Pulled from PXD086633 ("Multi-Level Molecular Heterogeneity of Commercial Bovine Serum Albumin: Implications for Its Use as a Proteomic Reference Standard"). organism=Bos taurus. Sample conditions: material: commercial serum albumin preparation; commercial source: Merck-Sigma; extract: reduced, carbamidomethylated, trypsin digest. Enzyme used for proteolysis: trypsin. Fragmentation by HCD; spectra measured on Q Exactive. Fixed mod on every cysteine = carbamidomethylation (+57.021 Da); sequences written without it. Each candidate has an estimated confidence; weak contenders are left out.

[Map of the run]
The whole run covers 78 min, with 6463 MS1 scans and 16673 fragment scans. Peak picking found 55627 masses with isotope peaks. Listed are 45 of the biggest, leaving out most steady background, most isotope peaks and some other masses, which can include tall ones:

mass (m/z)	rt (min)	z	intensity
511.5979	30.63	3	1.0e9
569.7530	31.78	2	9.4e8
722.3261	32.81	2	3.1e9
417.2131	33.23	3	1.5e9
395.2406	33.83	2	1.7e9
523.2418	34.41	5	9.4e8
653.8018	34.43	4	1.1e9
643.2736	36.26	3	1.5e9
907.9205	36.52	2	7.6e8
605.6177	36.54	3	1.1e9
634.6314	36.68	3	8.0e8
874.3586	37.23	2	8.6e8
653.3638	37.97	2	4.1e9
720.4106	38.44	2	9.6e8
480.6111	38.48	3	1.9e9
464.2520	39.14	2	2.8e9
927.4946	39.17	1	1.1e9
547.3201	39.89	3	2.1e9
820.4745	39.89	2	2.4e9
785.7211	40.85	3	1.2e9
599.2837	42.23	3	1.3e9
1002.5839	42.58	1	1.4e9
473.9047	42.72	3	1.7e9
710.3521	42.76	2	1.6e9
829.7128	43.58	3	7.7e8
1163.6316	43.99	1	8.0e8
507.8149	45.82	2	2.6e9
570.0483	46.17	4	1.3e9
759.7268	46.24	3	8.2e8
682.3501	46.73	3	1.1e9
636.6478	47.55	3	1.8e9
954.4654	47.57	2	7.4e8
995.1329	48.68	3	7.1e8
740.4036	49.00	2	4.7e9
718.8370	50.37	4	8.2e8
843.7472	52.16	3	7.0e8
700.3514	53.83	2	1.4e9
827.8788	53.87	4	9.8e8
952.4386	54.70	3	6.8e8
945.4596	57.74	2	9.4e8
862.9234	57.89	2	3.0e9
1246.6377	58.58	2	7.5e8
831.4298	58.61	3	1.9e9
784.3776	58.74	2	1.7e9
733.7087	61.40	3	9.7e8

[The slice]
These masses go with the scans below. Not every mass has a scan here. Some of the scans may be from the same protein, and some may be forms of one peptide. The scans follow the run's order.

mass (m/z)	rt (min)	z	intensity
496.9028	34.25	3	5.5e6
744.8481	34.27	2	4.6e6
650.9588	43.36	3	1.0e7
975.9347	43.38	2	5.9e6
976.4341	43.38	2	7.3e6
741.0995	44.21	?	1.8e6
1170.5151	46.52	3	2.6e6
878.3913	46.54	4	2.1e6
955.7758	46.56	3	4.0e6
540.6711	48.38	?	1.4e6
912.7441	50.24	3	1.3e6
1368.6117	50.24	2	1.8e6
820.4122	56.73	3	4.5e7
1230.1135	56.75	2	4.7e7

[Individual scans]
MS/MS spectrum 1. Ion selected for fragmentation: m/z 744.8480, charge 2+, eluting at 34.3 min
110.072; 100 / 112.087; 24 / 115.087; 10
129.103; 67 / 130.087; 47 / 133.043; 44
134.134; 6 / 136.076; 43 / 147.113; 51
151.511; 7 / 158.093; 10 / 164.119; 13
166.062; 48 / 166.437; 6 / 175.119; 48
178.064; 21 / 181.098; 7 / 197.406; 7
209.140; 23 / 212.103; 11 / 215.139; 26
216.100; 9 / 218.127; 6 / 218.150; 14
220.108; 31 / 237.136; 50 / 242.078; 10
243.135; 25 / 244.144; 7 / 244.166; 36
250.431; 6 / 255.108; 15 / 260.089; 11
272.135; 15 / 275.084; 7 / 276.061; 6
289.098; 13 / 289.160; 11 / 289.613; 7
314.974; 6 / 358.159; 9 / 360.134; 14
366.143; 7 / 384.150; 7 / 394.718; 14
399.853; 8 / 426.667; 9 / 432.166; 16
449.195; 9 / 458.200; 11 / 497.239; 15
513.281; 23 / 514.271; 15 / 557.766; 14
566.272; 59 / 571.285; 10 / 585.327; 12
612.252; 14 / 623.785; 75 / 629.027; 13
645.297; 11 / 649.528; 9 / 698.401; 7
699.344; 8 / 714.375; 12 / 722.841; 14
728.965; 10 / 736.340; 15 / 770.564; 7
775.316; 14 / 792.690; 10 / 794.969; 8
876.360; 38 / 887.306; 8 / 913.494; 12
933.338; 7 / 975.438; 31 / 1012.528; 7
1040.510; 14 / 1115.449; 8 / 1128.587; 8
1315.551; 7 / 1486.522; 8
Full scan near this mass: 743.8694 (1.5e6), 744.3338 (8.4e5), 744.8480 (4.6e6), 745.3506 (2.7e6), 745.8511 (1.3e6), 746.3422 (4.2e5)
Best match: LEDRVTYYCNR
Certainty: 0.99
Not ruled out: n/a
Identified fragments: 175.119: y1+, 289.160: y2+, 449.195: y3+, 612.252: y4+, 775.316: y5+, 876.360: y6+, 975.438: y7+, 566.272: y8++, 623.785: y9++, 243.135: b2+, 358.159: b3+, 514.271: b4+, 714.375: b6+, 1040.510: b8+, 158.093: y1-NH3+, 272.135: y2-NH3+, 432.166: y3-NH3+, 557.766: y8-NH3++, 497.239: b4-NH3+, 215.139: a2+, 736.340: parent-NH3++, 112.087: immonium R-NH3, 133.043: immonium C(cam), 136.076: immonium Y

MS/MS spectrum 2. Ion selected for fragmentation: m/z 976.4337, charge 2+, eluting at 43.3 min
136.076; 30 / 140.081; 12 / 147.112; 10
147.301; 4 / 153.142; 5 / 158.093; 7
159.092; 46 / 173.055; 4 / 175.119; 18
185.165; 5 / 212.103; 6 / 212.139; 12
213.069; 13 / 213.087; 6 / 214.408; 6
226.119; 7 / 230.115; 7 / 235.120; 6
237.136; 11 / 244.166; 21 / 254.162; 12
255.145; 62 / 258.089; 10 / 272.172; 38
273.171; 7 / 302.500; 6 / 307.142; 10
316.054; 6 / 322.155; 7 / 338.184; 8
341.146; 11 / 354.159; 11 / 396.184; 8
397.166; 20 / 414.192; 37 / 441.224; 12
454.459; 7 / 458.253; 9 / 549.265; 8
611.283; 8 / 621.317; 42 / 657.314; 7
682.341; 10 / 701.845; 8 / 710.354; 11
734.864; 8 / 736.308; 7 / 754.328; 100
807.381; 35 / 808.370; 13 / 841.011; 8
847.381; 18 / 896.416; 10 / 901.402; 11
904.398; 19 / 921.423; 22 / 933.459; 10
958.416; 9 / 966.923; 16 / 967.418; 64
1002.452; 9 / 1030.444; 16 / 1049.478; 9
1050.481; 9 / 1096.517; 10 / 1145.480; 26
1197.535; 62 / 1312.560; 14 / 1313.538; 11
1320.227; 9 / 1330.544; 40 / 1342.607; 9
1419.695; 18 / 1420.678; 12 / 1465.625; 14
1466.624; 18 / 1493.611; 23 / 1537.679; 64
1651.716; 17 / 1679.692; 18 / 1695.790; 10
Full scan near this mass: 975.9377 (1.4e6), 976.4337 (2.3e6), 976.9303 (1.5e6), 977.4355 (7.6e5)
Best match: CPRPQDFENGEYWPR selected as M+1
Certainty: 0.99
Not ruled out: n/a
Identified fragments: 175.119: y1+, 272.172: y2+, 458.253: y3+, 621.317: y4+, 807.381: y6+, 921.423: y7+, 1197.535: y9+, 1312.560: y10+, 1537.679: y12+, 847.381: y13++, 258.089: b2+, 414.192: b3+, 754.328: b6+, 901.402: b7+, 1030.444: b8+, 1330.544: b11+, 1493.611: b12+, 1679.692: b13+, 158.093: y1-NH3+, 254.162: y2-H2O+, 255.145: y2-NH3+, 441.224: y3-NH3+, 904.398: y7-NH3+, 396.184: b3-H2O+, 397.166: b3-NH3+, 1313.538: b11-NH3+, 1002.452: a8+, 1465.625: a12+, 966.923: parent-H2O++, 967.418: parent-NH3++, 226.119: PQ internal, 341.146: PQD internal, 136.076: immonium Y, 159.092: immonium W, 1466.624: a12+ 13C

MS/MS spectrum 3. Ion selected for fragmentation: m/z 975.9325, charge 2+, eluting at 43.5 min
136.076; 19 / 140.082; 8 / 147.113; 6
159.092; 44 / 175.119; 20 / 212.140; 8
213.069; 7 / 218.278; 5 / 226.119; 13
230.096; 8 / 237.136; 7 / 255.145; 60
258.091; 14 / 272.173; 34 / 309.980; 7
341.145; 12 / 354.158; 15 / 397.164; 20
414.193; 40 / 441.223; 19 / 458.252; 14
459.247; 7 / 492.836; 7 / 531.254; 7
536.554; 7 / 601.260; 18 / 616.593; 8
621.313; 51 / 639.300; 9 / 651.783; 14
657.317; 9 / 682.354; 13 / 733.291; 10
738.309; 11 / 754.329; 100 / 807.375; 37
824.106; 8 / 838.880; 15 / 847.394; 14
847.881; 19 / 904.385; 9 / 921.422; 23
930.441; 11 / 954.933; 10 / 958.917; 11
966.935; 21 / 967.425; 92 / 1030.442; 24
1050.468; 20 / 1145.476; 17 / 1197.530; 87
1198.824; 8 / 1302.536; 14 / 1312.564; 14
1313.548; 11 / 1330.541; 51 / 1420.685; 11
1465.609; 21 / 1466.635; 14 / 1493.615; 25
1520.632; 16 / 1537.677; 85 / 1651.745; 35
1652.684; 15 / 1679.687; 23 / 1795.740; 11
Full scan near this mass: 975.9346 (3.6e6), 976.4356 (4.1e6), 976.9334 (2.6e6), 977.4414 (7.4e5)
Best match: CPRPQDFENGEYWPR
Certainty: 0.99
Not ruled out: n/a
Identified fragments: 175.119: y1+, 272.173: y2+, 458.252: y3+, 621.313: y4+, 807.375: y6+, 921.422: y7+, 1050.468: y8+, 1197.530: y9+, 1312.564: y10+, 1537.677: y12+, 847.394: y13++, 258.091: b2+, 414.193: b3+, 639.300: b5+, 754.329: b6+, 1030.442: b8+, 601.260: b10++, 1330.541: b11+, 1493.615: b12+, 1679.687: b13+, 255.145: y2-NH3+, 441.223: y3-NH3+, 904.385: y7-NH3+, 1520.632: y12-NH3+, 838.880: y13-NH3++, 397.164: b3-NH3+, 738.309: b12-H2O++, 230.096: a2+, 1465.609: a12+, 966.935: parent-H2O++, 967.425: parent-NH3++, 226.119: PQ internal, 341.145: PQD internal, 136.076: immonium Y, 159.092: immonium W

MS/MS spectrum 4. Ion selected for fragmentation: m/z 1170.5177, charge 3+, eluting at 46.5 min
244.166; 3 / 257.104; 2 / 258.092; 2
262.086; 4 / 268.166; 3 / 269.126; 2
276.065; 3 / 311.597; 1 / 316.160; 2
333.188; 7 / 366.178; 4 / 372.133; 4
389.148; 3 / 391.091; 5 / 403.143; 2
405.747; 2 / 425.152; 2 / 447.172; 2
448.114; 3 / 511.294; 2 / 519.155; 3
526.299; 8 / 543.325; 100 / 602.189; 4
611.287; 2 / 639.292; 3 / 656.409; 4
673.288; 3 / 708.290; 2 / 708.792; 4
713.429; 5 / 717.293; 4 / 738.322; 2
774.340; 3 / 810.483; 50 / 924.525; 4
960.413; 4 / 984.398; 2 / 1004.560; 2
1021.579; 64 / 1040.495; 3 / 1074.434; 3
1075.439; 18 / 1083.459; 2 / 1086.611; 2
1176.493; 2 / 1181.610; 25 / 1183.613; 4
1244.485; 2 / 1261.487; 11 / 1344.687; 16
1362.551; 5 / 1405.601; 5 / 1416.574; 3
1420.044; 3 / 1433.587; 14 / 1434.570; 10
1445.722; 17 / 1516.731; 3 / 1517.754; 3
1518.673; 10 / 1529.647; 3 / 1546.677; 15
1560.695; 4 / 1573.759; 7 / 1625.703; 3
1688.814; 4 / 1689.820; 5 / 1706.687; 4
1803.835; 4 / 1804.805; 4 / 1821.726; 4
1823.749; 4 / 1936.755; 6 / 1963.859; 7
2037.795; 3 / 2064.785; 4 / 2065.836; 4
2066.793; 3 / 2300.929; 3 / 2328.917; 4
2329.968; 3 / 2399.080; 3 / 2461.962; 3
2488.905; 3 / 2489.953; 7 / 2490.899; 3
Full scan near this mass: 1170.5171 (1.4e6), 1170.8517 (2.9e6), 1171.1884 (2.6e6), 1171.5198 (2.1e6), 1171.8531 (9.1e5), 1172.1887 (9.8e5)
Best match: TCQGNGRWDGETAICDDGATYCPNPGIPLGTR
Certainty: 0.99
Not ruled out: n/a
Identified fragments: 333.188: y3+, 543.325: y5+, 656.409: y6+, 713.429: y7+, 810.483: y8+, 405.747: y8++, 924.525: y9+, 1021.579: y10+, 511.294: y10++, 1181.610: y11+, 1344.687: y12+, 1445.722: y13+, 1573.759: y15+, 1688.814: y16+, 1803.835: y17+, 1963.859: y18+, 1560.695: y29++, 262.086: b2+, 447.172: b4+, 774.340: b7+, 960.413: b8+, 1075.439: b9+, 1261.487: b11+, 1362.551: b12+, 1433.587: b13+, 717.293: b13++, 1546.677: b14+, 1706.687: b15+, 1821.726: b16+, 1936.755: b17+, 2328.917: b21+, 316.160: y3-NH3+, 526.299: y5-NH3+, 1004.560: y10-NH3+, 372.133: b3-H2O+, 1244.485: b11-NH3+, 1416.574: b13-NH3+, 708.290: b13-H2O++, 708.792: b13-NH3++, 1529.647: b14-NH3+, 1074.434: b20-H2O++, 1405.601: a13+, 1518.673: a14+, 2300.929: a21+, 258.092: CP internal, 268.166: PGI internal, 269.126: NPG internal, 276.065: CD internal, 366.178: PNPG internal, 389.148: ICD internal, 391.091: CDD internal, 403.143: DGET internal, 425.152: TYC internal, 448.114: CDDG internal, 1689.820: y16+ 13C

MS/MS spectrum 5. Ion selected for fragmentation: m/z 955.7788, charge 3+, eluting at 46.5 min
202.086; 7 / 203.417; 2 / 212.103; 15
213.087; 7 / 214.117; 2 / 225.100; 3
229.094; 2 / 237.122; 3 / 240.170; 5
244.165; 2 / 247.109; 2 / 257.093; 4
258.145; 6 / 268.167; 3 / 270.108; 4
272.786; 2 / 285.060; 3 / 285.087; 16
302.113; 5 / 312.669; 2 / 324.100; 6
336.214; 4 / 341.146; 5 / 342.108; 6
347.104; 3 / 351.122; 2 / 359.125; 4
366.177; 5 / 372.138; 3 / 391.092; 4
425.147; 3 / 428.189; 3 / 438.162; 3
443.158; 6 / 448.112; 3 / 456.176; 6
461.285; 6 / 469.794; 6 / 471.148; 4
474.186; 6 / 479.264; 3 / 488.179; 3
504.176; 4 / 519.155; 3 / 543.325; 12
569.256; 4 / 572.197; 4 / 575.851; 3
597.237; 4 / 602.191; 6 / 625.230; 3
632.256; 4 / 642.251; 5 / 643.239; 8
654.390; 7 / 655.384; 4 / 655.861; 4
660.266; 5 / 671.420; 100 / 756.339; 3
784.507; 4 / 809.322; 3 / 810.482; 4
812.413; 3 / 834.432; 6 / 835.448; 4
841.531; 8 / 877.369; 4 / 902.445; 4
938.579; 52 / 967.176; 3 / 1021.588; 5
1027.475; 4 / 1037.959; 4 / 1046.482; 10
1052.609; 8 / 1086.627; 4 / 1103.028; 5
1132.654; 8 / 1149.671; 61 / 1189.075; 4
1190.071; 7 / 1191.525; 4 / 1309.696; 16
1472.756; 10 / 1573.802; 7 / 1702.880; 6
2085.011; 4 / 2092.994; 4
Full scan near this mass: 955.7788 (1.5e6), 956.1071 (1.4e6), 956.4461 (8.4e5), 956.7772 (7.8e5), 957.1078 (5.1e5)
Best match: WDGETAICDDGATYCPNPGIPLGTRK selected as M+1
Certainty: 0.99
Not ruled out: n/a
Identified fragments: 461.285: y4+, 671.420: y6+, 336.214: y6++, 784.507: y7+, 841.531: y8+, 938.579: y9+, 469.794: y9++, 1052.609: y10+, 1149.671: y11+, 1309.696: y12+, 1472.756: y13+, 1573.802: y14+, 1046.482: y19++, 1103.028: y20++, 1189.075: y22++, 302.113: b2+, 488.179: b4+, 660.266: b6+, 654.390: y6-NH3+, 1132.654: y11-NH3+, 1037.959: y19-NH3++, 642.251: b6-H2O+, 212.103: PN internal, 268.167: PGI internal, 324.100: YC internal, 366.177: PNPG internal, 391.092: CDD internal, 425.147: TYC internal, 448.112: CDDG internal, 479.264: PNPGI internal, 504.176: ICDD internal

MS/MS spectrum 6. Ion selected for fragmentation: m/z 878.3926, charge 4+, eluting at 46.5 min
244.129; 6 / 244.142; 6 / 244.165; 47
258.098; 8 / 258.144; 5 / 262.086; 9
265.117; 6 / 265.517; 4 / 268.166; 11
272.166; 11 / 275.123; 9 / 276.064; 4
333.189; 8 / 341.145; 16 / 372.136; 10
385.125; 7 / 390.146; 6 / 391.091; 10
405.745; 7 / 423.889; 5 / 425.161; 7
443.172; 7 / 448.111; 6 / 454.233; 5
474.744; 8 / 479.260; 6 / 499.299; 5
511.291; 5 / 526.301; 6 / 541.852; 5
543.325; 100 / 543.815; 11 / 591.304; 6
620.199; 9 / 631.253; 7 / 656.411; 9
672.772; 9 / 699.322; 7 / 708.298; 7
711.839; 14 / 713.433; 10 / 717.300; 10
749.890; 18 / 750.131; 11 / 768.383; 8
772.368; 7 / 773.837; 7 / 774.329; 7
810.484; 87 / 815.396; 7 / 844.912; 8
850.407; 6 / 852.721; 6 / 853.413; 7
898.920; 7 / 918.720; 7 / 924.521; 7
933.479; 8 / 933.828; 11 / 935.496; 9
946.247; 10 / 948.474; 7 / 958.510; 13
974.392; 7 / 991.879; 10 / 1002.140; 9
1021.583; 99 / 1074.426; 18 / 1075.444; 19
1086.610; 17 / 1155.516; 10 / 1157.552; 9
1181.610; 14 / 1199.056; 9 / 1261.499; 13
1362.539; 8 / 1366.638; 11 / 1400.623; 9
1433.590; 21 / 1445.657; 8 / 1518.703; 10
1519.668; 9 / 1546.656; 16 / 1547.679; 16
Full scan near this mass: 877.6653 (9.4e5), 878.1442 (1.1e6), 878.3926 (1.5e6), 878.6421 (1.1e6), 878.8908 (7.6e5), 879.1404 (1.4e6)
Best match: TCQGNGRWDGETAICDDGATYCPNPGIPLGTR selected as M+1
Certainty: 0.99
Not ruled out: n/a
Identified fragments: 333.189: y3+, 543.325: y5+, 272.166: y5++, 656.411: y6+, 713.433: y7+, 810.484: y8+, 405.745: y8++, 924.521: y9+, 1021.583: y10+, 511.291: y10++, 1181.610: y11+, 591.304: y11++, 844.912: y16++, 262.086: b2+, 390.146: b3+, 774.329: b7+, 1075.444: b9+, 1261.499: b11+, 631.253: b11++, 1362.539: b12+, 1433.590: b13+, 717.300: b13++, 1546.656: b14+, 773.837: b14++, 526.301: y5-NH3+, 749.890: y14-H2O++, 372.136: b3-H2O+, 672.772: b12-H2O++, 708.298: b13-H2O++, 1074.426: b20-H2O++, 265.117: TY internal, 268.166: PGI internal, 276.064: CD internal, 391.091: CDD internal, 448.111: CDDG internal, 479.260: PNPGI internal

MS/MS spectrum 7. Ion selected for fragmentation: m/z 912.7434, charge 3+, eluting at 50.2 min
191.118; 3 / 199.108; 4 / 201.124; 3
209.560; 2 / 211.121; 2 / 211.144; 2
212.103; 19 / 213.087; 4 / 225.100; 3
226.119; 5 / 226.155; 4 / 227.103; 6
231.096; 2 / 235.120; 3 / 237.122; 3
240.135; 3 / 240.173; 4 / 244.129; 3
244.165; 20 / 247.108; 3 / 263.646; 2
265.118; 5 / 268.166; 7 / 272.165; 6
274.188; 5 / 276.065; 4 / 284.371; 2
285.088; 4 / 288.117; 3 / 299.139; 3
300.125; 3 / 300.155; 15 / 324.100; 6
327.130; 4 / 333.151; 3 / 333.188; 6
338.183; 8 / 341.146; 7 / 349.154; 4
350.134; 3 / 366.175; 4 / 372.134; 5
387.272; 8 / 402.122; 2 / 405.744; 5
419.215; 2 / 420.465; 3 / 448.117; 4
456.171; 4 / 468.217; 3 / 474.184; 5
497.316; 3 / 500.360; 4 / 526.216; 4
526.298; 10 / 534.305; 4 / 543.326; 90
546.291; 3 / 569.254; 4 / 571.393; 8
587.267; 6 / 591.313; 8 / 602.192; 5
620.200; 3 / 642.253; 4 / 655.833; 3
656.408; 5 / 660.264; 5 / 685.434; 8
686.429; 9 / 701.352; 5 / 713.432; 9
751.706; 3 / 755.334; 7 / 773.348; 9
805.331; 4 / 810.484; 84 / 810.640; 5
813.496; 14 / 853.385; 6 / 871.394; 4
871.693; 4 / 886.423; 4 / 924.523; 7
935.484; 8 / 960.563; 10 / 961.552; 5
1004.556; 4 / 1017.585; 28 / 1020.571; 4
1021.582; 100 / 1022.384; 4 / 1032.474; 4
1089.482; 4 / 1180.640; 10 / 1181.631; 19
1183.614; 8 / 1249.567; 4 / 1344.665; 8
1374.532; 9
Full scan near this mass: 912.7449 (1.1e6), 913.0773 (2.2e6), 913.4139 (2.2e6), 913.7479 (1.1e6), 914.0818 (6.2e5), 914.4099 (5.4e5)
Against scan 4, this peptide measures about 773.32 Da lighter. Recurring here: scan 4's y6+, y7+, y8+, y8++, y9+, y10+, y11+ and y12+. Moved by the same mass: scan 4's b13+ to 660.264 (b6+ here), b14+ to 773.348 (b7+ here).
Best match: WDGETAICDDGATYCPNPGIPLGTR
Certainty: 0.90
Not ruled out: n/a
Identified fragments: 333.188: y3+, 543.326: y5+, 272.165: y5++, 656.408: y6+, 713.432: y7+, 810.484: y8+, 405.744: y8++, 924.523: y9+, 1021.582: y10+, 1181.631: y11+, 591.313: y11++, 1344.665: y12+, 660.264: b6+, 773.348: b7+, 526.298: y5-NH3+, 1004.556: y10-NH3+, 642.253: b6-H2O+, 755.334: b7-H2O+, 1374.532: b13-H2O+, 211.144: IP internal, 212.103: PN internal, 213.087: ET-H2O internal, 231.096: ET internal, 237.122: TY-CO internal, 247.108: TY-H2O internal, 265.118: TY internal, 268.166: PGI internal, 276.065: CD internal, 288.117: GET internal, 324.100: YC internal, 366.175: PNPG internal, 372.134: CPN internal, 448.117: CDDG internal

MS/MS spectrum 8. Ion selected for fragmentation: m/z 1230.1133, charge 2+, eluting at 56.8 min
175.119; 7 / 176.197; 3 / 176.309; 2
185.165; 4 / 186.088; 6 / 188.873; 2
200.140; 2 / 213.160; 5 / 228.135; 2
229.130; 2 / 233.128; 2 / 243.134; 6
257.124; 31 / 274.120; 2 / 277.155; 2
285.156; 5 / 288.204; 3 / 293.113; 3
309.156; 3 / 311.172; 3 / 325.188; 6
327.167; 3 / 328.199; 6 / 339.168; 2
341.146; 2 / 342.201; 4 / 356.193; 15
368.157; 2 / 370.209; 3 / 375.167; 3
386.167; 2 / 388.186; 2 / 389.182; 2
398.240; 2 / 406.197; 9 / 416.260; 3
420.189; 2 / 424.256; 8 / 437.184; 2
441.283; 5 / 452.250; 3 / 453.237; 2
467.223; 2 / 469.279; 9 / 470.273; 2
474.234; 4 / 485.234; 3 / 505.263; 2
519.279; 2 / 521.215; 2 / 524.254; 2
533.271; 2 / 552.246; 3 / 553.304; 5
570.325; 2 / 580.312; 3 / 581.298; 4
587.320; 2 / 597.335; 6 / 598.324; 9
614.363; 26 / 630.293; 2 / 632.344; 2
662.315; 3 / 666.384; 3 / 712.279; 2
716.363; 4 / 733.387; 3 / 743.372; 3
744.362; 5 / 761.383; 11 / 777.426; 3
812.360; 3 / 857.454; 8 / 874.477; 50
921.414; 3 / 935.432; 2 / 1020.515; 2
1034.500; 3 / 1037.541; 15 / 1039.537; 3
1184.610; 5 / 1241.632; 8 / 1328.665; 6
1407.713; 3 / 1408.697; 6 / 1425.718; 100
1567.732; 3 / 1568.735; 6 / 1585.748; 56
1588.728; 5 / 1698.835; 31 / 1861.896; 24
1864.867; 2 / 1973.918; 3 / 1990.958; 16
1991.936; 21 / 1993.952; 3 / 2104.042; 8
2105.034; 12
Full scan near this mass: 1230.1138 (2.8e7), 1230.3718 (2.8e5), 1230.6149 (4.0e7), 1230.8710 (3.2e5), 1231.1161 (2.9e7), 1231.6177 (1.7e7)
Best match: AGQVLEYLCPSGFYPYPTQIR
Certainty: 0.99
Not ruled out: n/a
Identified fragments: 175.119: y1+, 288.204: y2+, 416.260: y3+, 614.363: y5+, 777.426: y6+, 1037.541: y8+, 1184.610: y9+, 1241.632: y10+, 1328.665: y11+, 1425.718: y12+, 1698.835: y14+, 1861.896: y15+, 1990.958: y16+, 2104.042: y17+, 257.124: b3+, 356.193: b4+, 469.279: b5+, 598.324: b6+, 761.383: b7+, 874.477: b8+, 1034.500: b9+, 1585.748: b14+, 597.335: y5-NH3+, 1020.515: y8-NH3+, 1407.713: y12-H2O+, 1408.697: y12-NH3+, 1973.918: y16-NH3+, 339.168: b4-NH3+, 452.250: b5-NH3+, 580.312: b6-H2O+, 581.298: b6-NH3+, 743.372: b7-H2O+, 744.362: b7-NH3+, 1567.732: b14-H2O+, 229.130: a3+, 328.199: a4+, 441.283: a5+, 570.325: a6+, 733.387: a7+, 185.165: VL-CO internal, 186.088: GQ internal, 200.140: QV-CO internal, 213.160: VL internal, 228.135: QV internal, 243.134: LE internal, 274.120: LC internal, 277.155: YL internal, 285.156: GQV internal, 293.113: EY internal, 309.156: PTQ-H2O internal, 327.167: PTQ internal, 342.201: VLE internal, 388.186: LEY-H2O internal, 389.182: PSGF internal, 398.240: GQVL internal, 406.197: LEY internal, 437.184: YLC internal, 505.263: VLEY internal, 519.279: LEYL internal, 552.246: PSGFY internal, 2105.034: y17+ 13C

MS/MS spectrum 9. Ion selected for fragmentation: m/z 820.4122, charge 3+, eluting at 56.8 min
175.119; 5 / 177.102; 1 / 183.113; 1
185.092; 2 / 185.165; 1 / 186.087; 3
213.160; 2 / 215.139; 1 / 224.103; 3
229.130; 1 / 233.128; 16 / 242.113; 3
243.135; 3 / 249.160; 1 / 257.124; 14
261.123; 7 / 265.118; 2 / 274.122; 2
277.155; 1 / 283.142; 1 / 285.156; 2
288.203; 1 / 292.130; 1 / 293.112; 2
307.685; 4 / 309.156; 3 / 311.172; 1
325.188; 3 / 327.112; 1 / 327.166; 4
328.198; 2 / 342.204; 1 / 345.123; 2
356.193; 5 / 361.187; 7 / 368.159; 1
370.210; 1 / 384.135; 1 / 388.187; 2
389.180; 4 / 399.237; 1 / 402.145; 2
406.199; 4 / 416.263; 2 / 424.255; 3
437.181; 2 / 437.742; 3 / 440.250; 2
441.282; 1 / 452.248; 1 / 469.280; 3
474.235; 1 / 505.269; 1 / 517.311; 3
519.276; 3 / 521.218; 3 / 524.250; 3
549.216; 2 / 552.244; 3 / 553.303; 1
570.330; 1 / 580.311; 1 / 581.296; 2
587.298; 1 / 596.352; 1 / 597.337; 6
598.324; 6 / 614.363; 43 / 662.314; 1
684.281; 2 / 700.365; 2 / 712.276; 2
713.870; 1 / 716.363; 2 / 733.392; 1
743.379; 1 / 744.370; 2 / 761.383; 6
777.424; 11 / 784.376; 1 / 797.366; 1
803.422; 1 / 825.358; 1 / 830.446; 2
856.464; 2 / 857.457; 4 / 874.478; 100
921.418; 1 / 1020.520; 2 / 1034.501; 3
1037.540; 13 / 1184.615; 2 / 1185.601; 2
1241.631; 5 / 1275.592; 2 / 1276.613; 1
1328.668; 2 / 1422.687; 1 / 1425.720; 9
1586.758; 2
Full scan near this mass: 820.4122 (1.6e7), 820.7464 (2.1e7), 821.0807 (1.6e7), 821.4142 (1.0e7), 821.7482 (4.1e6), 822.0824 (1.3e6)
The same neutral mass as scan 8, at another charge and at about the same time. The peaks in common include that scan's y3+, y5+, y6+, y8+, y9+, y10+, y11+ and y12+.
Best match: AGQVLEYLCPSGFYPYPTQIR
Certainty: 0.99
Not ruled out: n/a
Identified fragments: 175.119: y1+, 288.203: y2+, 416.263: y3+, 517.311: y4+, 614.363: y5+, 307.685: y5++, 777.424: y6+, 437.742: y7++, 1037.540: y8+, 519.276: y8++, 1184.615: y9+, 1241.631: y10+, 1328.668: y11+, 1425.720: y12+, 257.124: b3+, 356.193: b4+, 469.280: b5+, 598.324: b6+, 761.383: b7+, 874.478: b8+, 1034.501: b9+, 1275.592: b12+, 1422.687: b13+, 399.237: y3-NH3+, 596.352: y5-H2O+, 597.337: y5-NH3+, 1020.520: y8-NH3+, 784.376: y13-H2O++, 452.248: b5-NH3+, 580.311: b6-H2O+, 581.296: b6-NH3+, 743.379: b7-H2O+, 856.464: b8-H2O+, 229.130: a3+, 328.198: a4+, 441.282: a5+, 733.392: a7+, 185.092: PS internal, 185.165: VL-CO internal, 186.087: GQ internal, 213.160: VL internal, 215.139: LE-CO internal, 224.103: PSG-H2O internal, 233.128: YP-CO internal, 242.113: PSG internal, 243.135: LE internal, 249.160: YL-CO internal, 261.123: YP internal, 265.118: EY-CO internal, 274.122: LC internal, 277.155: YL internal, 285.156: GQV internal, 292.130: SGF internal, 293.112: EY internal, 309.156: PTQ-H2O internal, 327.112: CPS-H2O internal, 327.166: PTQ internal, 342.204: VLE internal, 345.123: CPS internal, 368.159: GFY internal, 388.187: LEY-H2O internal, 389.180: PSGF internal, 402.145: CPSG internal, 406.199: LEY internal, 440.250: PTQI internal, 505.269: VLEY internal, 552.244: PSGFY internal, 700.365: PYPTQI internal

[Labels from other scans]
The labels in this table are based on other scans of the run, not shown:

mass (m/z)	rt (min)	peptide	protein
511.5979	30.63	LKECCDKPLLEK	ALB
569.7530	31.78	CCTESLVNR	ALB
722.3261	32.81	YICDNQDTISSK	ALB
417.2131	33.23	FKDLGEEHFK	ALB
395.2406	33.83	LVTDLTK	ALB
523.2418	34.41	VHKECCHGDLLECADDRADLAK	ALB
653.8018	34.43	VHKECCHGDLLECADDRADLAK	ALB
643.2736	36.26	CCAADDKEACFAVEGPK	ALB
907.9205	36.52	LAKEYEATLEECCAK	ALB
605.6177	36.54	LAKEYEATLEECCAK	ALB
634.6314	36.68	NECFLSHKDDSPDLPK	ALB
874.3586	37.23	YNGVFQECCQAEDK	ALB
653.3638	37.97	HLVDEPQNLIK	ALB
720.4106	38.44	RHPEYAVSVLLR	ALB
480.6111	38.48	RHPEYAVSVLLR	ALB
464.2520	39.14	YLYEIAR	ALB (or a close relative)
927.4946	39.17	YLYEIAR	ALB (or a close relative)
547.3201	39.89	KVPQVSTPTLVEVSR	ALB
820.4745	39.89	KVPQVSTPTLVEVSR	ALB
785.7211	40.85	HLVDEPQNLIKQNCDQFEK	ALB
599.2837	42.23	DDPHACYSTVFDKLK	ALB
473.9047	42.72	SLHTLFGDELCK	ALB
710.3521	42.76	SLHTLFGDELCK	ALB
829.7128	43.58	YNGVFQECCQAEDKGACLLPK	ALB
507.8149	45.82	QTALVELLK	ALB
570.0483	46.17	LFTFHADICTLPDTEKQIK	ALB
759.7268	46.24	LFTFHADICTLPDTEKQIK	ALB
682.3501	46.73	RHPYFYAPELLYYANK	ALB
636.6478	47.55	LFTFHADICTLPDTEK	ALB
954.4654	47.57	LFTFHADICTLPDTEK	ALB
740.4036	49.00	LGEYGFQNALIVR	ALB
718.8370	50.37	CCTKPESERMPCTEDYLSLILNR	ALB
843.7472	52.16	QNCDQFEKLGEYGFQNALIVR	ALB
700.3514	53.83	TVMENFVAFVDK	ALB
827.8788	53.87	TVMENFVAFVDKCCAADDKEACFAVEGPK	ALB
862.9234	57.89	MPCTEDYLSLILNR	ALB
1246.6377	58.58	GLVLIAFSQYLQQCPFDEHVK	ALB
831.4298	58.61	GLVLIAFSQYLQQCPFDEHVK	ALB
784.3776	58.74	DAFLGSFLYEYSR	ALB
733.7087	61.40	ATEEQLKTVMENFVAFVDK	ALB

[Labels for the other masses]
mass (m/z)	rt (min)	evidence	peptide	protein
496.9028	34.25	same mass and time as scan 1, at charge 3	LEDRVTYYCNR	CFB
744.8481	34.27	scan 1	LEDRVTYYCNR	CFB
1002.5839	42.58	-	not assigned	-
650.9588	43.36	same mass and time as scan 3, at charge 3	CPRPQDFENGEYWPR	CFB
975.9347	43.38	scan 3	CPRPQDFENGEYWPR	CFB
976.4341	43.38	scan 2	CPRPQDFENGEYWPR selected as M+1	CFB
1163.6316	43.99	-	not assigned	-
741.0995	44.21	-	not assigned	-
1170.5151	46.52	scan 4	TCQGNGRWDGETAICDDGATYCPNPGIPLGTR	CFB
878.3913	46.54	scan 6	TCQGNGRWDGETAICDDGATYCPNPGIPLGTR selected as M+1	CFB
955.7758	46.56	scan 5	WDGETAICDDGATYCPNPGIPLGTRK selected as M+1	CFB
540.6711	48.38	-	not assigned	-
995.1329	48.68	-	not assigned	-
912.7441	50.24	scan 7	WDGETAICDDGATYCPNPGIPLGTR	CFB
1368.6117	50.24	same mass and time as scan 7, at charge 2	WDGETAICDDGATYCPNPGIPLGTR	CFB
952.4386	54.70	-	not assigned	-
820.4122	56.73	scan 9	AGQVLEYLCPSGFYPYPTQIR	CFB
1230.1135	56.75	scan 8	AGQVLEYLCPSGFYPYPTQIR	CFB
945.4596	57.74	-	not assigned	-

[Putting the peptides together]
- Scans 1, 2, 3, 4, 5, 6, 7, 8 and 9: 6 peptides of Complement factor B (CFB, P81187). These scans cover residues 54-74, 103-117, 144-176 and 183-193 of its 761 residues.